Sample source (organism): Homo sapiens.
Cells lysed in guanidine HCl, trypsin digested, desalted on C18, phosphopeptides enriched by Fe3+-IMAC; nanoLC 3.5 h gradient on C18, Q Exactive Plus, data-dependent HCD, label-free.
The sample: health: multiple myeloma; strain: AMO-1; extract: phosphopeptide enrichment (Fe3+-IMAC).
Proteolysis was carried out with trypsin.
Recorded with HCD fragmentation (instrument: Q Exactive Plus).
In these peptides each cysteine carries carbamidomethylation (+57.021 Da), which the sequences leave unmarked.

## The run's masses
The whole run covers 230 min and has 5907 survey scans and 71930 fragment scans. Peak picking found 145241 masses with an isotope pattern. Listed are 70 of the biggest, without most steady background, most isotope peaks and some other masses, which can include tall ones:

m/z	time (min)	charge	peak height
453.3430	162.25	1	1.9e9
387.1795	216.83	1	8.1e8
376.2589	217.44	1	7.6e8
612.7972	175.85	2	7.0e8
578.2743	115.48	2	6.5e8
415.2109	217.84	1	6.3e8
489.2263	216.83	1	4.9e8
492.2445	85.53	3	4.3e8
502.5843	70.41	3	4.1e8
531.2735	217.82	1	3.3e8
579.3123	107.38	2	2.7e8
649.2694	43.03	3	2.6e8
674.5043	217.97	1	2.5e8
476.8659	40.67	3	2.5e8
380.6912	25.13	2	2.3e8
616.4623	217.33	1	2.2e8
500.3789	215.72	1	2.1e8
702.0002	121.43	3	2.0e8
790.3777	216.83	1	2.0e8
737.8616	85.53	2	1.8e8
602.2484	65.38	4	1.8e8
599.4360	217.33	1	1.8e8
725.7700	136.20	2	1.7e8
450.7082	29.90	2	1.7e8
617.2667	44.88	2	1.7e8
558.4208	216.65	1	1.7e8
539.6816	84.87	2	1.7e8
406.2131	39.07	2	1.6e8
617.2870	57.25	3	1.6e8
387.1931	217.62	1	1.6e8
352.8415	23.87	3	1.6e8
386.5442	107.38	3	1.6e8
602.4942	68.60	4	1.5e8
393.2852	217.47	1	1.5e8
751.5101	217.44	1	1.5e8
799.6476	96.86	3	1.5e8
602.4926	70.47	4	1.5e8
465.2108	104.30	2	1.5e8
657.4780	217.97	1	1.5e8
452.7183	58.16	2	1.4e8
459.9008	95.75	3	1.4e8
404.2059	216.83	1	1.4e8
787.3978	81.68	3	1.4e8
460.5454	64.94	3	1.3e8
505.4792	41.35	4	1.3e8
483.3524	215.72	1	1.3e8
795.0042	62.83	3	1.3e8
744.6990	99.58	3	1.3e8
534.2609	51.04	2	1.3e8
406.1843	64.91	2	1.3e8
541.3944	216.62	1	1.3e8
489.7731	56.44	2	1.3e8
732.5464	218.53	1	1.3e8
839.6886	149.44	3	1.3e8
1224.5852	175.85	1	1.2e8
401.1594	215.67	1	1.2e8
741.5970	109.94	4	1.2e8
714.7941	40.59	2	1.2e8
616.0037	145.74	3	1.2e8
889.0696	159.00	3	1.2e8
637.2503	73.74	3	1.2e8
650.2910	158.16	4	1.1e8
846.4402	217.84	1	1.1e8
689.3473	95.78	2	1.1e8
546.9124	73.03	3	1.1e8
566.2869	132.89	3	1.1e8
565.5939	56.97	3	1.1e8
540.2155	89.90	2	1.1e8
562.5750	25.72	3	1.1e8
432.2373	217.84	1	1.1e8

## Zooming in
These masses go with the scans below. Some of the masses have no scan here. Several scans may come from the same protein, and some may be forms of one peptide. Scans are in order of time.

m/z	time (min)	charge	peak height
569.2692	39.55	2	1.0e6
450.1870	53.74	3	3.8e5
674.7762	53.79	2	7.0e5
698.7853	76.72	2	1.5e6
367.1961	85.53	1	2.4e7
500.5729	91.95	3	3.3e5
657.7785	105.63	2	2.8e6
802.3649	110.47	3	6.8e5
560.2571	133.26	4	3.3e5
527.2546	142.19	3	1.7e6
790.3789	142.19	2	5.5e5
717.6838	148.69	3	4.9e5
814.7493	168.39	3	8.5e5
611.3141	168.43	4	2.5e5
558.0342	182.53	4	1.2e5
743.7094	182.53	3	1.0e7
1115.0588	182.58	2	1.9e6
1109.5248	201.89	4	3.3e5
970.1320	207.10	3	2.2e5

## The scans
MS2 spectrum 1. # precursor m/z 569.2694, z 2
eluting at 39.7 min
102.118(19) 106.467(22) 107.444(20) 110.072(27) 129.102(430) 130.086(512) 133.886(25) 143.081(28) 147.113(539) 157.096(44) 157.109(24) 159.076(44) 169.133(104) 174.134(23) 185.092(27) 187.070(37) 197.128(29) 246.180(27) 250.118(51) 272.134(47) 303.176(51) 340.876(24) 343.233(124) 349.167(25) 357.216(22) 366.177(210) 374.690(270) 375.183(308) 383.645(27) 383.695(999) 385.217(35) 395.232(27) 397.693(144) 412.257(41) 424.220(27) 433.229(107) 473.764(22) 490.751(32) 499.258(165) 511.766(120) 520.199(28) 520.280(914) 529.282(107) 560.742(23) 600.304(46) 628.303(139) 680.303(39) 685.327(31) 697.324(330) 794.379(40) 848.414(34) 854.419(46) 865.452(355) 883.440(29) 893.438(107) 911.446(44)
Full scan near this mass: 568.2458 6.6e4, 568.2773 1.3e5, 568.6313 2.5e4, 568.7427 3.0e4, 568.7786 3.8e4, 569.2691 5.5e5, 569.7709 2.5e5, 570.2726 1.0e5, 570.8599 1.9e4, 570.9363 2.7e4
What each peak is:
y1: 147.11
y2: 246.18
y3: 343.23
b2: 272.13
b3: 385.22
b4: 499.26
b5: 628.30
y1-H2O: 129.10
y1-NH3: 130.09
y4-H3PO4: 412.26
y8-H3PO4: 883.44
b6-H3PO4: 697.32
b6-H3PO4 2+: 349.17
b7-H3PO4: 794.38
b7-H3PO4 2+: 397.69
b8-H3PO4: 893.44
a5: 600.30
p-H3PO4 2+: 520.28
internal PV-CO: 169.13
internal PV: 197.13
Candidates:
1. RDLNES[Phospho]PVK | very high
Source protein: BRCA1-A complex subunit RAP80 (UIMC1, Q96RL1)

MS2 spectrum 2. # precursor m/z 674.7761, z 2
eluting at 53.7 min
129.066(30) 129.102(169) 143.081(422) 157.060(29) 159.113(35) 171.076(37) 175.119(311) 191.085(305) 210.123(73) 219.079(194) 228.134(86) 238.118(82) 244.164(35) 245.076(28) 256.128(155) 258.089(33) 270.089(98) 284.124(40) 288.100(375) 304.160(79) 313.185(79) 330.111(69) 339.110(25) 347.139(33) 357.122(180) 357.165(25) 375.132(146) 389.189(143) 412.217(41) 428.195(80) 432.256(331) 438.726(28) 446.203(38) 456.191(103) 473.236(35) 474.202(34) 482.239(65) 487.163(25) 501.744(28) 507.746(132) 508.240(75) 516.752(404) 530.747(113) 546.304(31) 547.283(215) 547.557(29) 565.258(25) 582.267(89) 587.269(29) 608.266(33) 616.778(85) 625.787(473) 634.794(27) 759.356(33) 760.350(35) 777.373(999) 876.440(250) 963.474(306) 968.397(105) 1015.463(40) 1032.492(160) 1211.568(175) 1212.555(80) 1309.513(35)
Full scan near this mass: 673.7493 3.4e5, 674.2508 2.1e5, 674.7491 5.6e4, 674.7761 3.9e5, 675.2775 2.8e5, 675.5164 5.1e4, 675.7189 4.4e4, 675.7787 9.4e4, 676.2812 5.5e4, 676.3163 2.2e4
What each peak is:
y1: 175.12
y2: 304.16
y3: 432.26
y4: 547.28
y6: 777.37
y6 2+: 389.19
y7: 876.44
y7 2+: 438.73
y8: 963.47
y8 2+: 482.24
b2: 219.08
y6-H2O: 759.36
y6-NH3: 760.35
y8-H2O 2+: 473.24
y9-H3PO4: 1032.49
y9-H3PO4 2+: 516.75
y10-H3PO4 2+: 582.27
b3-H3PO4: 288.10
b4-H3PO4: 375.13
b5-H3PO4: 474.20
a2: 191.09
p-H3PO4 2+: 625.79
internal ED: 245.08
Candidates:
1. SMS[Phospho]SVTEDKER | very high
Source protein: Krev interaction trapped protein 1 (KRIT1, O00522)

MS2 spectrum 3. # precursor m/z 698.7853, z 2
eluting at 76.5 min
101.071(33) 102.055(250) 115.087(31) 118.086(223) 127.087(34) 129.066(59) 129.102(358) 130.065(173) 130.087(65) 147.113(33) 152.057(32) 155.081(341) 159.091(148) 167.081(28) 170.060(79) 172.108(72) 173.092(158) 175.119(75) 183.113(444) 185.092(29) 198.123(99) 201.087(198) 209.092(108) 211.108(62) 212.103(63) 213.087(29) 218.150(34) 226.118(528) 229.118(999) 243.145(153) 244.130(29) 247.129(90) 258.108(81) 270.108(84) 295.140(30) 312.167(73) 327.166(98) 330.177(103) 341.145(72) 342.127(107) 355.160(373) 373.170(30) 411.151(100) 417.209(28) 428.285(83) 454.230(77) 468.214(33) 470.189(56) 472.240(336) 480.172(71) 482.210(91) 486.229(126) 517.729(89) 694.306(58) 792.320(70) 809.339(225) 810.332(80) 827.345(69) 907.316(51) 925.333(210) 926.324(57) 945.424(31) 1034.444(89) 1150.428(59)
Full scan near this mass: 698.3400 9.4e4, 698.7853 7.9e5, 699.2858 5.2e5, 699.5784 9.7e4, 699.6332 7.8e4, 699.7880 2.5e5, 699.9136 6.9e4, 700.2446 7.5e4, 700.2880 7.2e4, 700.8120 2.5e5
What each peak is:
y1: 118.09
y2: 247.13
y5: 472.24
b2: 243.15
b3: 330.18
b4: 417.21
b8: 925.33
y2-H2O: 229.12
y5-H2O: 454.23
b2-NH3: 226.12
b3-H2O: 312.17
b5-H3PO4: 486.23
b8-H3PO4: 827.35
b8-H2O: 907.32
internal GAE: 258.11
internal DPG: 270.11
internal DPGA: 341.15
internal PED: 342.13
internal PGAE: 355.16
imm. E: 102.06
Candidates:
1. NKSSS[Phospho]PEDPGAEV | high
Source protein: U5 small nuclear ribonucleoprotein TSSC4 (TSSC4, Q9Y5U2)

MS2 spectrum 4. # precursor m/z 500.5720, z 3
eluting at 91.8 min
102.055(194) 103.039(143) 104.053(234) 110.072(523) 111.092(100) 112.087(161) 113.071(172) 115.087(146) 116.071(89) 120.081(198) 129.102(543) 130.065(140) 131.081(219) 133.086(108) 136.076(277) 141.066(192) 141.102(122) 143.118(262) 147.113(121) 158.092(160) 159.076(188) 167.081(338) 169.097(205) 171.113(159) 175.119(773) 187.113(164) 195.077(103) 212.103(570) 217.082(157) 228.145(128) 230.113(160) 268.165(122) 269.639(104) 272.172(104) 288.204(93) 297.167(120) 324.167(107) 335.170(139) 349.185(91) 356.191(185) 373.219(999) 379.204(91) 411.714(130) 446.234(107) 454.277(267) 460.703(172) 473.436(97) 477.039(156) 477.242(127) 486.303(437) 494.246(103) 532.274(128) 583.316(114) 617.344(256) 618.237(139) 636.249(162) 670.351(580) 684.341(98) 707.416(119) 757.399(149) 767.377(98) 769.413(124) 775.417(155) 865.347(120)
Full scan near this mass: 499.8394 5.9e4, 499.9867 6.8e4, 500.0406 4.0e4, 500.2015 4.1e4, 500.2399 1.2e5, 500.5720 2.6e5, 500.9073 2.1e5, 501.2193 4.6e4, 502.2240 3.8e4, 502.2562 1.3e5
What each peak is:
y1: 175.12
y3: 373.22
y3 2+: 187.11
y4: 486.30
y5: 617.34
y7: 775.42
b2: 228.15
y1-NH3: 158.09
y3-NH3: 356.19
y7-H2O: 757.40
y7-H2O 2+: 379.20
b3-H3PO4: 297.17
b6-H2O: 636.25
b8-H3PO4: 684.34
internal TAG-H2O: 212.10
internal TAG: 230.11
imm. M: 104.05
imm. R-NH3: 112.09
Candidates:
1. RAS[Phospho]GTTAGTMLPTR | high
2. RASGT[Phospho]TAGTMLPTR | very low
Source protein: Isoform 2 of Diacylglycerol kinase zeta (DGKZ, Q13574-1)

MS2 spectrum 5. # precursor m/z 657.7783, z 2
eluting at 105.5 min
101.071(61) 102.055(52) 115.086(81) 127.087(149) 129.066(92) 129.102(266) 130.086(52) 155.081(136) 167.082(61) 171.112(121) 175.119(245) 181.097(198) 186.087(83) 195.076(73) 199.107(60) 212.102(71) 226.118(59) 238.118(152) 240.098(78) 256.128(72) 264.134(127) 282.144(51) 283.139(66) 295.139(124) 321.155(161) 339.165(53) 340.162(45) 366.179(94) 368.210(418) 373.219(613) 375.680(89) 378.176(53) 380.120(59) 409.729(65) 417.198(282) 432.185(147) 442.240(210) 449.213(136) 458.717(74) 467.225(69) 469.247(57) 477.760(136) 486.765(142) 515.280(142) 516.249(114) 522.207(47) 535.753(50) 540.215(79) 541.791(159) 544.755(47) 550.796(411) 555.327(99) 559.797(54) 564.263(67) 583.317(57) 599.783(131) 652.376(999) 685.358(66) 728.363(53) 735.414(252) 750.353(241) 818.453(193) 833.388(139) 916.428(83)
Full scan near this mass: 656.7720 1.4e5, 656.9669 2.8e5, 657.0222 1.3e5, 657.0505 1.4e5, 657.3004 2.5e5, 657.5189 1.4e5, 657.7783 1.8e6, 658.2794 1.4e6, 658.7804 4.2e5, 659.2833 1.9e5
What each peak is:
y1: 175.12
y3: 373.22
y4: 540.22
y6: 750.35
y6 2+: 375.68
b2: 129.07
b3: 186.09
b4: 283.14
y4-H3PO4: 442.24
y4-H2O: 522.21
y5-H3PO4: 555.33
y6-H3PO4: 652.38
y7-H3PO4: 833.39
y7-H3PO4 2+: 417.20
y9-H3PO4 2+: 516.25
y10-H3PO4 2+: 544.76
b5-H2O: 366.18
b6-H3PO4: 467.23
a2: 101.07
internal GP-CO: 127.09
internal GP: 155.08
internal PT-CO: 171.11
internal PT-H2O: 181.10
internal PT: 199.11
internal GGP: 212.10
internal GPT-H2O: 238.12
internal GPT: 256.13
internal PTT[Phospho]: 380.12
Candidates:
1. AGGPTT[Phospho]PLS[Phospho]PTR | very high
Source protein: Lamin-B1 (LMNB1, P20700)

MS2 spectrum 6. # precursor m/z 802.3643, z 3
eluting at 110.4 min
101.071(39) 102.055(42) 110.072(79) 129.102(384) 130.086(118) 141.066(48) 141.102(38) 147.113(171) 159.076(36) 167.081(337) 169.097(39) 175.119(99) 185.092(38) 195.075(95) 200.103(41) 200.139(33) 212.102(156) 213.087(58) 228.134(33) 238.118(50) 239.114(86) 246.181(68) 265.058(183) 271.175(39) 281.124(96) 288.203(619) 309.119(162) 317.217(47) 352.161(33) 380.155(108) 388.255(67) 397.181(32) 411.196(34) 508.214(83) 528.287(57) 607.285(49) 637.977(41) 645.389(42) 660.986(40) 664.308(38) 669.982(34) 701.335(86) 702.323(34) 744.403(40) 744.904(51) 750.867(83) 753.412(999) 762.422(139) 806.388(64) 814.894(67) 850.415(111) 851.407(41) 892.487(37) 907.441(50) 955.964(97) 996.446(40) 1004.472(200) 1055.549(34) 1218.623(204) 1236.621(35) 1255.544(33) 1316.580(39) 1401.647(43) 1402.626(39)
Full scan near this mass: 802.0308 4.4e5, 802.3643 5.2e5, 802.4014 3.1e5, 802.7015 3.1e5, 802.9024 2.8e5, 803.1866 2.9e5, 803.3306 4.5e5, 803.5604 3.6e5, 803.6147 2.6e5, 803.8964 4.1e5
What each peak is:
y1: 147.11
y2: 246.18
y3: 317.22
y4: 388.26
y6: 645.39
y9 2+: 528.29
y12: 1401.65
y12 2+: 701.34
y13 2+: 750.87
y14 2+: 814.89
y15 2+: 850.42
y16 2+: 907.44
y17 2+: 955.96
b2: 159.08
y1-H2O: 129.10
y1-NH3: 130.09
b2-H2O: 141.07
b3-H2O: 212.10
b7-H3PO4: 607.29
internal PNAQ: 411.20
imm. Q: 101.07
imm. E: 102.06
imm. H: 110.07
Candidates:
1. ASAPS[Phospho]PNAQVACDHCLKEAAVK at M+1 | high
2. AS[Phospho]APSPNAQVACDHCLKEAAVK at M+1 | very low
Source protein: E3 ubiquitin/ISG15 ligase TRIM25 (TRIM25, Q14258)

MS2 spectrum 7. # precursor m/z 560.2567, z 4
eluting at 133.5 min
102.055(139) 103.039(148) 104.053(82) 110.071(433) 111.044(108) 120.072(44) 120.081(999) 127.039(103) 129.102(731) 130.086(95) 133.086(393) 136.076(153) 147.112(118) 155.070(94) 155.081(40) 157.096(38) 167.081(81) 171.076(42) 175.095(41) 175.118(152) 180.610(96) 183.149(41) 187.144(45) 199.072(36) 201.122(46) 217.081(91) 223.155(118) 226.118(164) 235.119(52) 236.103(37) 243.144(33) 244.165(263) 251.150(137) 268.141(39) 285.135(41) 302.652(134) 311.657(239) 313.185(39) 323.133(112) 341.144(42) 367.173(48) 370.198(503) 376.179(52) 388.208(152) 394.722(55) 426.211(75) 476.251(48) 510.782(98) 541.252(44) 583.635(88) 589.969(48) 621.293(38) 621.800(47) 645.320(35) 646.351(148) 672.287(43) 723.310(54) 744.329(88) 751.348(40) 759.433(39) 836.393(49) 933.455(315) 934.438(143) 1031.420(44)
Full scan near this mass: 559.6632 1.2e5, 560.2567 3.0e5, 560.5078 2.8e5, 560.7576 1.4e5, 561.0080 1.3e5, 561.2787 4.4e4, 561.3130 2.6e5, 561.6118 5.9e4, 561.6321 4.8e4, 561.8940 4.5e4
What each peak is:
y1: 147.11
y2: 244.17
y8: 1031.42
y12 2+: 744.33
b2: 251.15
b3: 388.21
b4 2+: 268.14
b5 2+: 311.66
b6: 751.35
b6 2+: 376.18
y1-H2O: 129.10
y1-NH3: 130.09
y3-H3PO4: 313.19
y3-H3PO4 2+: 157.10
y4-H3PO4: 476.25
y6-H3PO4: 723.31
y7-H3PO4: 836.39
y8-H3PO4: 933.46
b3-H2O: 370.20
b5-H2O 2+: 302.65
b6-H2O 2+: 367.17
a2: 223.16
internal SE-H2O: 199.07
internal SE: 217.08
internal NK: 243.14
internal HF: 285.14
imm. E: 102.06
imm. H: 110.07
imm. F: 120.08
imm. Y: 136.08
Candidates:
1. HIHFSEVDNKPLCSYS[Phospho]PK | high
Source protein: INO80 complex subunit D (INO80D, Q53TQ3)

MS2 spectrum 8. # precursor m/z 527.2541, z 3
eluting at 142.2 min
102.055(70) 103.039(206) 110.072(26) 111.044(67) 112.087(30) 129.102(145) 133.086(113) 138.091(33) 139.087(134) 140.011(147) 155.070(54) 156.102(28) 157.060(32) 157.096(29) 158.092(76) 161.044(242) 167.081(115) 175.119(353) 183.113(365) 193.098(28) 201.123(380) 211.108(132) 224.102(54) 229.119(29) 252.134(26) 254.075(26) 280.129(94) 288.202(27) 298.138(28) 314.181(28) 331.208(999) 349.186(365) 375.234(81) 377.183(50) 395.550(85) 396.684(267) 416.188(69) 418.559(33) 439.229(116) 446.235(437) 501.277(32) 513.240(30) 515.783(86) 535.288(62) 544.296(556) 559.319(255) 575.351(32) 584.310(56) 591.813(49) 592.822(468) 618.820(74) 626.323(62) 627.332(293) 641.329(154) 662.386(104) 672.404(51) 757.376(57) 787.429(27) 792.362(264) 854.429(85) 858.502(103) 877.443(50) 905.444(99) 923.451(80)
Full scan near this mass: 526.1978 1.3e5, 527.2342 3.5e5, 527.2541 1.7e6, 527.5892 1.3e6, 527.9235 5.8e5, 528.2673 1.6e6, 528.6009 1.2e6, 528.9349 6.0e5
What each peak is:
y1: 175.12
y3: 331.21
y4: 446.24
y5: 559.32
y6: 672.40
y7: 787.43
y9 2+: 515.78
y10 2+: 544.30
y11 2+: 592.82
y11 3+: 395.55
b2: 229.12
y1-NH3: 158.09
y3-NH3: 314.18
y10-H2O 2+: 535.29
y11-NH3 2+: 584.31
y12-H3PO4 2+: 627.33
b2-H2O: 211.11
b3-H3PO4: 298.14
b9-H3PO4: 923.45
a1: 102.06
a2: 201.12
internal GV-CO: 129.10
internal GV: 157.10
internal GSRD: 416.19
internal PGSRD: 513.24
internal PGSRDI: 626.32
imm. R-NH3: 112.09
Candidates:
1. EVS[Phospho]PGSRDILDGVR | very high
Source protein: BRCA1-A complex subunit RAP80 (UIMC1, Q96RL1)

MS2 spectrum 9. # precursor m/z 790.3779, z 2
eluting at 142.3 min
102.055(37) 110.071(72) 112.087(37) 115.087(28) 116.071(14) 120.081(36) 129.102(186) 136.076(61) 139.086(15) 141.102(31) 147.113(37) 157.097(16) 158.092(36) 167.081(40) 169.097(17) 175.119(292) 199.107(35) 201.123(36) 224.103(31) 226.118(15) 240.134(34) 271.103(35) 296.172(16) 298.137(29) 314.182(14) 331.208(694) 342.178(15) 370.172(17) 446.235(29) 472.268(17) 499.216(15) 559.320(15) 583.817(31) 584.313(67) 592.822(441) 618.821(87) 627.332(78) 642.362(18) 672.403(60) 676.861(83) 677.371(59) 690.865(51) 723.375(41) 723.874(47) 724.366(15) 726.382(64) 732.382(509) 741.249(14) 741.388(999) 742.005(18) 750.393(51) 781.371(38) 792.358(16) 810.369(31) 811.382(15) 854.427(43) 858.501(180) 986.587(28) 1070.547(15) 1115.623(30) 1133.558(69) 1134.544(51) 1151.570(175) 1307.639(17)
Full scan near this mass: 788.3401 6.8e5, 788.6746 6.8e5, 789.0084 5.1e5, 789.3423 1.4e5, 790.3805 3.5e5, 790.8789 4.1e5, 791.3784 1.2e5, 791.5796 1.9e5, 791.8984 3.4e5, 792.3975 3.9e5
Same neutral mass as scan 8, at another charge and at about the same time. Shared peaks include scan 8's y1, y3, y4, y5, y6 and y11 2+.
What each peak is:
y1: 175.12
y3: 331.21
y4: 446.24
y5: 559.32
y6: 672.40
y8 2+: 472.27
y11 2+: 592.82
y1-NH3: 158.09
y3-NH3: 314.18
y11-H2O 2+: 583.82
y11-NH3 2+: 584.31
y12-H3PO4 2+: 627.33
y13-H3PO4 2+: 676.86
b3-H3PO4: 298.14
b8-H3PO4: 810.37
b11-H3PO4: 1151.57
a1: 102.06
a2: 201.12
p-H3PO4 2+: 741.39
p-H2O 2+: 781.37
internal GV-CO: 129.10
internal GV: 157.10
imm. R-NH3: 112.09
Candidates:
1. EVS[Phospho]PGSRDILDGVR | high
Source protein: BRCA1-A complex subunit RAP80 (UIMC1, Q96RL1)

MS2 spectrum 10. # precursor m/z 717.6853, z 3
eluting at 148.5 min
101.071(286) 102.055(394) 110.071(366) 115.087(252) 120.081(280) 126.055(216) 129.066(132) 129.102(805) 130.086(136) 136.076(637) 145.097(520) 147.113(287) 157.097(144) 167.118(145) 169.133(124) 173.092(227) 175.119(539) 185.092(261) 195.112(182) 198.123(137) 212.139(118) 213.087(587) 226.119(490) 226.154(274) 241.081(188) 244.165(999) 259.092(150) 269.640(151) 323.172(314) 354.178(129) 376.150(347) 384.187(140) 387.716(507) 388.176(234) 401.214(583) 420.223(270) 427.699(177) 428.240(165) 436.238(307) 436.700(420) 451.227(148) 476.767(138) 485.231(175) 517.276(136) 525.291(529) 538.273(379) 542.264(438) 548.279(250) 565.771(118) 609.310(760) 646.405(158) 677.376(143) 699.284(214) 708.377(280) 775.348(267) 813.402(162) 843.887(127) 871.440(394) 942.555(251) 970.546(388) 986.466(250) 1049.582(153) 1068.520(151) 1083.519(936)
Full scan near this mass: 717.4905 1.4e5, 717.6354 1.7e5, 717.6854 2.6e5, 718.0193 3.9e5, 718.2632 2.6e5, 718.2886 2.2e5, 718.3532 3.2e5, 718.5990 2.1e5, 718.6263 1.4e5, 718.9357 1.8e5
What each peak is:
y1: 175.12
y3: 401.21
y4: 538.27
y4 2+: 269.64
y5: 609.31
y6: 708.38
y7: 871.44
y8: 986.47
y9: 1083.52
y9 2+: 542.26
b2: 185.09
b7: 775.35
b7 2+: 388.18
b8 2+: 436.70
b9 2+: 485.23
b10: 1068.52
y3-NH3: 384.19
b7-H3PO4: 677.38
b8-H3PO4 2+: 387.72
b8-H2O 2+: 427.70
b9-H3PO4 2+: 436.24
b10-H3PO4: 970.55
a2: 157.10
internal PP-CO: 167.12
internal PP: 195.11
internal PD: 213.09
internal PDY: 376.15
internal PRVPPV: 646.41
imm. E: 102.06
imm. H: 110.07
imm. Y: 136.08
Candidates:
1. SPAS[Phospho]PRVPPVPDYVAHPER | moderate
2. S[Phospho]PASPRVPPVPDYVAHPER | very low
Source protein: U5 small nuclear ribonucleoprotein TSSC4 (TSSC4, Q9Y5U2)

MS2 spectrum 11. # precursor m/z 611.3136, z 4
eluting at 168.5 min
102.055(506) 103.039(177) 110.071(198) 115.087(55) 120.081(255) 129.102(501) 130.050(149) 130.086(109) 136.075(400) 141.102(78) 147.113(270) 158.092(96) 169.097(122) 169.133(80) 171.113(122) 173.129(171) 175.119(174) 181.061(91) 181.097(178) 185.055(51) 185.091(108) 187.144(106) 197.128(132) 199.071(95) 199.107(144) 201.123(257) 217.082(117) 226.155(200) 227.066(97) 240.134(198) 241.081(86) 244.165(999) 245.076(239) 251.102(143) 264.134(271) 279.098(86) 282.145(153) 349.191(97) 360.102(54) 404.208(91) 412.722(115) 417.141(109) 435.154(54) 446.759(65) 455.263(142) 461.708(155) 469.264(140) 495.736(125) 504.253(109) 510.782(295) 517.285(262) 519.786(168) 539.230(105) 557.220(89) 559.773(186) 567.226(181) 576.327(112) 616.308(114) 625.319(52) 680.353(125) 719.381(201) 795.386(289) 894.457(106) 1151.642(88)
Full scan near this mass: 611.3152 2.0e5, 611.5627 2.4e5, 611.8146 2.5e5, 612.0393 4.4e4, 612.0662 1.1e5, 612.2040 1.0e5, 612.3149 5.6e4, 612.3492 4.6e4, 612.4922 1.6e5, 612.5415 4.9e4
What each peak is:
y1: 147.11
y2: 244.17
y6: 680.35
y7: 795.39
y8: 894.46
b8 2+: 461.71
b11 2+: 625.32
y1-H2O: 129.10
y1-NH3: 130.09
y2-H2O: 226.16
b8-H3PO4 2+: 412.72
b9-H3PO4 2+: 469.26
b10-H3PO4 2+: 519.79
b10-H2O 2+: 559.77
b11-H3PO4: 1151.64
b11-H3PO4 2+: 576.33
b11-H2O 2+: 616.31
imm. Y: 136.08
Candidates:
1. GRKLS[Phospho]GDQITLPTTVDYSSVPK | high
Source protein: Receptor-binding cancer antigen expressed on SiSo cells (EBAG9, O00559)

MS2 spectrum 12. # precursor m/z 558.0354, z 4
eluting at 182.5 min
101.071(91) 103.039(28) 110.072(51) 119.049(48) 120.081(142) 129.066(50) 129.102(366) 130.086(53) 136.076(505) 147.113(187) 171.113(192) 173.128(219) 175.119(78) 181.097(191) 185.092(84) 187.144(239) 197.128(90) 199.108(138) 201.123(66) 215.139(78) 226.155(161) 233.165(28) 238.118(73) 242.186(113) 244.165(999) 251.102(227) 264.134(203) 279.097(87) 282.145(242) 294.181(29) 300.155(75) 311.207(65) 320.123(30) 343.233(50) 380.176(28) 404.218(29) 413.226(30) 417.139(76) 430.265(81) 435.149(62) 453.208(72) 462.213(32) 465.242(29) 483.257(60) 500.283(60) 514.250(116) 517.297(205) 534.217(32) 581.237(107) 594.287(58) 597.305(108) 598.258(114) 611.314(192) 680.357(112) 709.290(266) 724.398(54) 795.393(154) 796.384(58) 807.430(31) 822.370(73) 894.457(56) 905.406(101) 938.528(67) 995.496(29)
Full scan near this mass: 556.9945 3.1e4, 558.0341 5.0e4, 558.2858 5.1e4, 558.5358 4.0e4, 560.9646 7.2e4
Compared with scan 11, this peptide measures about 213.11 Da lighter. Recurring here: scan 11's y1, y2, y6, y7 and y8.
What each peak is:
y1: 147.11
y2: 244.17
y3: 343.23
y4: 430.27
y5: 517.30
y6: 680.36
y7: 795.39
y8: 894.46
y9: 995.50
y11 2+: 597.31
b2: 242.19
b5: 581.24
b6: 709.29
b7: 822.37
b8 2+: 462.21
y1-H2O: 129.10
y1-NH3: 130.09
y2-H2O: 226.16
b3-H3PO4: 311.21
b5-H3PO4: 483.26
b6-H3PO4: 611.31
b7-H3PO4: 724.40
b8-H2O: 905.41
b8-H3PO4 2+: 413.23
b8-H2O 2+: 453.21
b9-H3PO4: 938.53
internal PT-CO: 171.11
internal TV-CO: 173.13
internal PT-H2O: 181.10
internal IT-CO: 187.14
internal VP: 197.13
internal PT: 199.11
internal TV: 201.12
internal IT: 215.14
internal YS: 251.10
internal DY: 279.10
internal PTT-H2O: 282.15
internal PTT: 300.16
internal PTTVD: 514.25
imm. Q: 101.07
imm. Y: 136.08
Candidates:
1. KLS[Phospho]GDQITLPTTVDYSSVPK | high
Source protein: Receptor-binding cancer antigen expressed on SiSo cells (EBAG9, O00559)

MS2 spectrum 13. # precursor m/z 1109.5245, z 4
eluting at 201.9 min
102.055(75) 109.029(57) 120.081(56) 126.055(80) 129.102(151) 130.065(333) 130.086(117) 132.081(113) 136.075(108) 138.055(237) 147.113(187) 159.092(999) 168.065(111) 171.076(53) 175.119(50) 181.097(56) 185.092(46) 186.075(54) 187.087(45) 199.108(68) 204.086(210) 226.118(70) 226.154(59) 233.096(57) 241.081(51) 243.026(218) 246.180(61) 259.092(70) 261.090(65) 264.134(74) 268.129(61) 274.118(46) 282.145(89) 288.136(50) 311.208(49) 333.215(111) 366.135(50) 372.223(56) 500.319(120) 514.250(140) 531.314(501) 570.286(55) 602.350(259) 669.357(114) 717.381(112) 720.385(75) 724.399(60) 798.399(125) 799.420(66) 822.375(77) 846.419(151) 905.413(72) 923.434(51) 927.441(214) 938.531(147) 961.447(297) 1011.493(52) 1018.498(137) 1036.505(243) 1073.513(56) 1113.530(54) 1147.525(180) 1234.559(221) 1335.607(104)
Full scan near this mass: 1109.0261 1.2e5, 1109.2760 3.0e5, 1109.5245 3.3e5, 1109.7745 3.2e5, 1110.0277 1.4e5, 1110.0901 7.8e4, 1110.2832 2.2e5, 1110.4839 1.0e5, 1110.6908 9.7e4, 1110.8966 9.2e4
What each peak is:
y1: 147.11
y2: 246.18
y3: 333.22
y5: 531.31
y6: 602.35
y7: 717.38
y8: 846.42
y9: 961.45
y10: 1147.53
y11: 1234.56
y12: 1335.61
b7: 822.38
b9: 1036.51
y1-H2O: 129.10
y1-NH3: 130.09
b3-H3PO4: 311.21
b7-H3PO4: 724.40
b8-H2O: 905.41
b9-H3PO4: 938.53
b9-H2O: 1018.50
internal PT-H2O: 181.10
internal PT: 199.11
internal PK: 226.15
internal EE-H2O: 241.08
internal EE: 259.09
internal SW: 274.12
internal WT: 288.14
internal PTTVD: 514.25
internal PKQTD: 570.29
internal PKQTDV: 669.36
imm. E: 102.06
imm. Y: 136.08
imm. W: 159.09
Candidates:
1. KLS[Phospho]GDQITLPTTVDYSSVPKQTDVEEWTSWDEDAPTSVK at M+2 | high
Source protein: Receptor-binding cancer antigen expressed on SiSo cells (EBAG9, O00559)

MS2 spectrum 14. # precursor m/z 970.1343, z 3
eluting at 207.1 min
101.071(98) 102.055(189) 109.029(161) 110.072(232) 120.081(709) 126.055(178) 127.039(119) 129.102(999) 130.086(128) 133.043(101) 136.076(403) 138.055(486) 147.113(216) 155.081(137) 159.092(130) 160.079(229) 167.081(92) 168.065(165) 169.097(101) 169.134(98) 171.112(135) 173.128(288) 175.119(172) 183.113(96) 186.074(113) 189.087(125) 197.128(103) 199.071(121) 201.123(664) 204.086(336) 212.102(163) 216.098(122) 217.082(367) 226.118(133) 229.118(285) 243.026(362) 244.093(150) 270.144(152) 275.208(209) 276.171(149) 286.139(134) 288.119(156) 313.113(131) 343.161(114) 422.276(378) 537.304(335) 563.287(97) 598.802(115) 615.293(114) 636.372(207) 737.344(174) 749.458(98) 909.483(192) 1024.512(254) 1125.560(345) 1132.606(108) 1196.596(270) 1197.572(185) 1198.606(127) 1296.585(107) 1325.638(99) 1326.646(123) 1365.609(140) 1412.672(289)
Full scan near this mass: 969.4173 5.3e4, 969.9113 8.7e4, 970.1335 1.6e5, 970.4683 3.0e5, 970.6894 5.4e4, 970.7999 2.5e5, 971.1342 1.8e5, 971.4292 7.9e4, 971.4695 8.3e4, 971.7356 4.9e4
What each peak is:
y1: 147.11
y2: 275.21
y3: 422.28
y4: 537.30
y5: 636.37
y6: 749.46
y7: 909.48
y8: 1024.51
y9: 1125.56
y9 2+: 563.29
y10: 1196.60
y10 2+: 598.80
y11: 1325.64
y12: 1412.67
b2: 229.12
b3: 343.16
b11: 1296.59
y1-H2O: 129.10
y1-NH3: 130.09
b7-H3PO4: 737.34
b11-H3PO4: 1198.61
b12-H2O: 1365.61
a2: 201.12
internal PV-CO: 169.13
internal SE-CO: 189.09
internal PV: 197.13
internal SE-H2O: 199.07
internal NE-CO: 216.10
internal SE: 217.08
internal NE: 244.09
internal FK: 276.17
internal SEA: 288.12
imm. E: 102.06
imm. F: 120.08
imm. C(cam): 133.04
y11 isotope: 1326.65
Candidates:
1. DLNES[Phospho]PVKSFVSISEATDCLVDFKK | high
Source protein: BRCA1-A complex subunit RAP80 (UIMC1, Q96RL1)

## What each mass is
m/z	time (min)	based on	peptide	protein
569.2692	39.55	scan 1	RDLNES[Phospho]PVK	UIMC1
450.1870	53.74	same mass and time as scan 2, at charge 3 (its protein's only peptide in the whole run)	SMS[Phospho]SVTEDKER	KRIT1 (rests on one peptide)
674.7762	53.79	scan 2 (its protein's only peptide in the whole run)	SMS[Phospho]SVTEDKER	KRIT1 (rests on one peptide)
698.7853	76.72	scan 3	NKSSS[Phospho]PEDPGAEV	TSSC4
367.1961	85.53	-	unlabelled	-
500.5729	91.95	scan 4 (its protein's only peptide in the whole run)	RAS[Phospho]GTTAGTMLPTR (site uncertain)	DGKZ (rests on one peptide)
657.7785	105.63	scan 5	AGGPTT[Phospho]PLS[Phospho]PTR	LMNB1
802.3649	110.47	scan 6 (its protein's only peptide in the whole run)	ASAPS[Phospho]PNAQVACDHCLKEAAVK at M+1 (site uncertain)	TRIM25 (rests on one peptide)
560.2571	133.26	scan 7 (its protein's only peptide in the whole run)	HIHFSEVDNKPLCSYS[Phospho]PK	INO80D (rests on one peptide)
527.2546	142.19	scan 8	EVS[Phospho]PGSRDILDGVR	UIMC1
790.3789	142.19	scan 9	EVS[Phospho]PGSRDILDGVR	UIMC1
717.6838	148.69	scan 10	SPAS[Phospho]PRVPPVPDYVAHPER (site uncertain)	TSSC4
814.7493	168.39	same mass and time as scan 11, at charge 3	GRKLS[Phospho]GDQITLPTTVDYSSVPK	EBAG9
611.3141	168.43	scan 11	GRKLS[Phospho]GDQITLPTTVDYSSVPK	EBAG9
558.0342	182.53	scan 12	KLS[Phospho]GDQITLPTTVDYSSVPK	EBAG9
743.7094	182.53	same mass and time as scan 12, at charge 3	KLS[Phospho]GDQITLPTTVDYSSVPK	EBAG9
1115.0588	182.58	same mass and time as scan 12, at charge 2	KLS[Phospho]GDQITLPTTVDYSSVPK	EBAG9
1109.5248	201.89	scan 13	KLS[Phospho]GDQITLPTTVDYSSVPKQTDVEEWTSWDEDAPTSVK at M+2	EBAG9
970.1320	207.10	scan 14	DLNES[Phospho]PVKSFVSISEATDCLVDFKK	UIMC1

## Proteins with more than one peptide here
- Scans 1, 8, 9 and 14: 3 peptides of BRCA1-A complex subunit RAP80 (UIMC1, Q96RL1). These scans cover residues 461-474 and 672-697 of its 719 residues.
- Scans 3 and 10: 2 peptides of U5 small nuclear ribonucleoprotein TSSC4 (TSSC4, Q9Y5U2). These scans cover residues 143-161 and 317-329 of its 329 residues.
- Scans 11, 12 and 13: 3 peptides of Receptor-binding cancer antigen expressed on SiSo cells (EBAG9, O00559). These scans cover residues 32-72 of its 213 residues.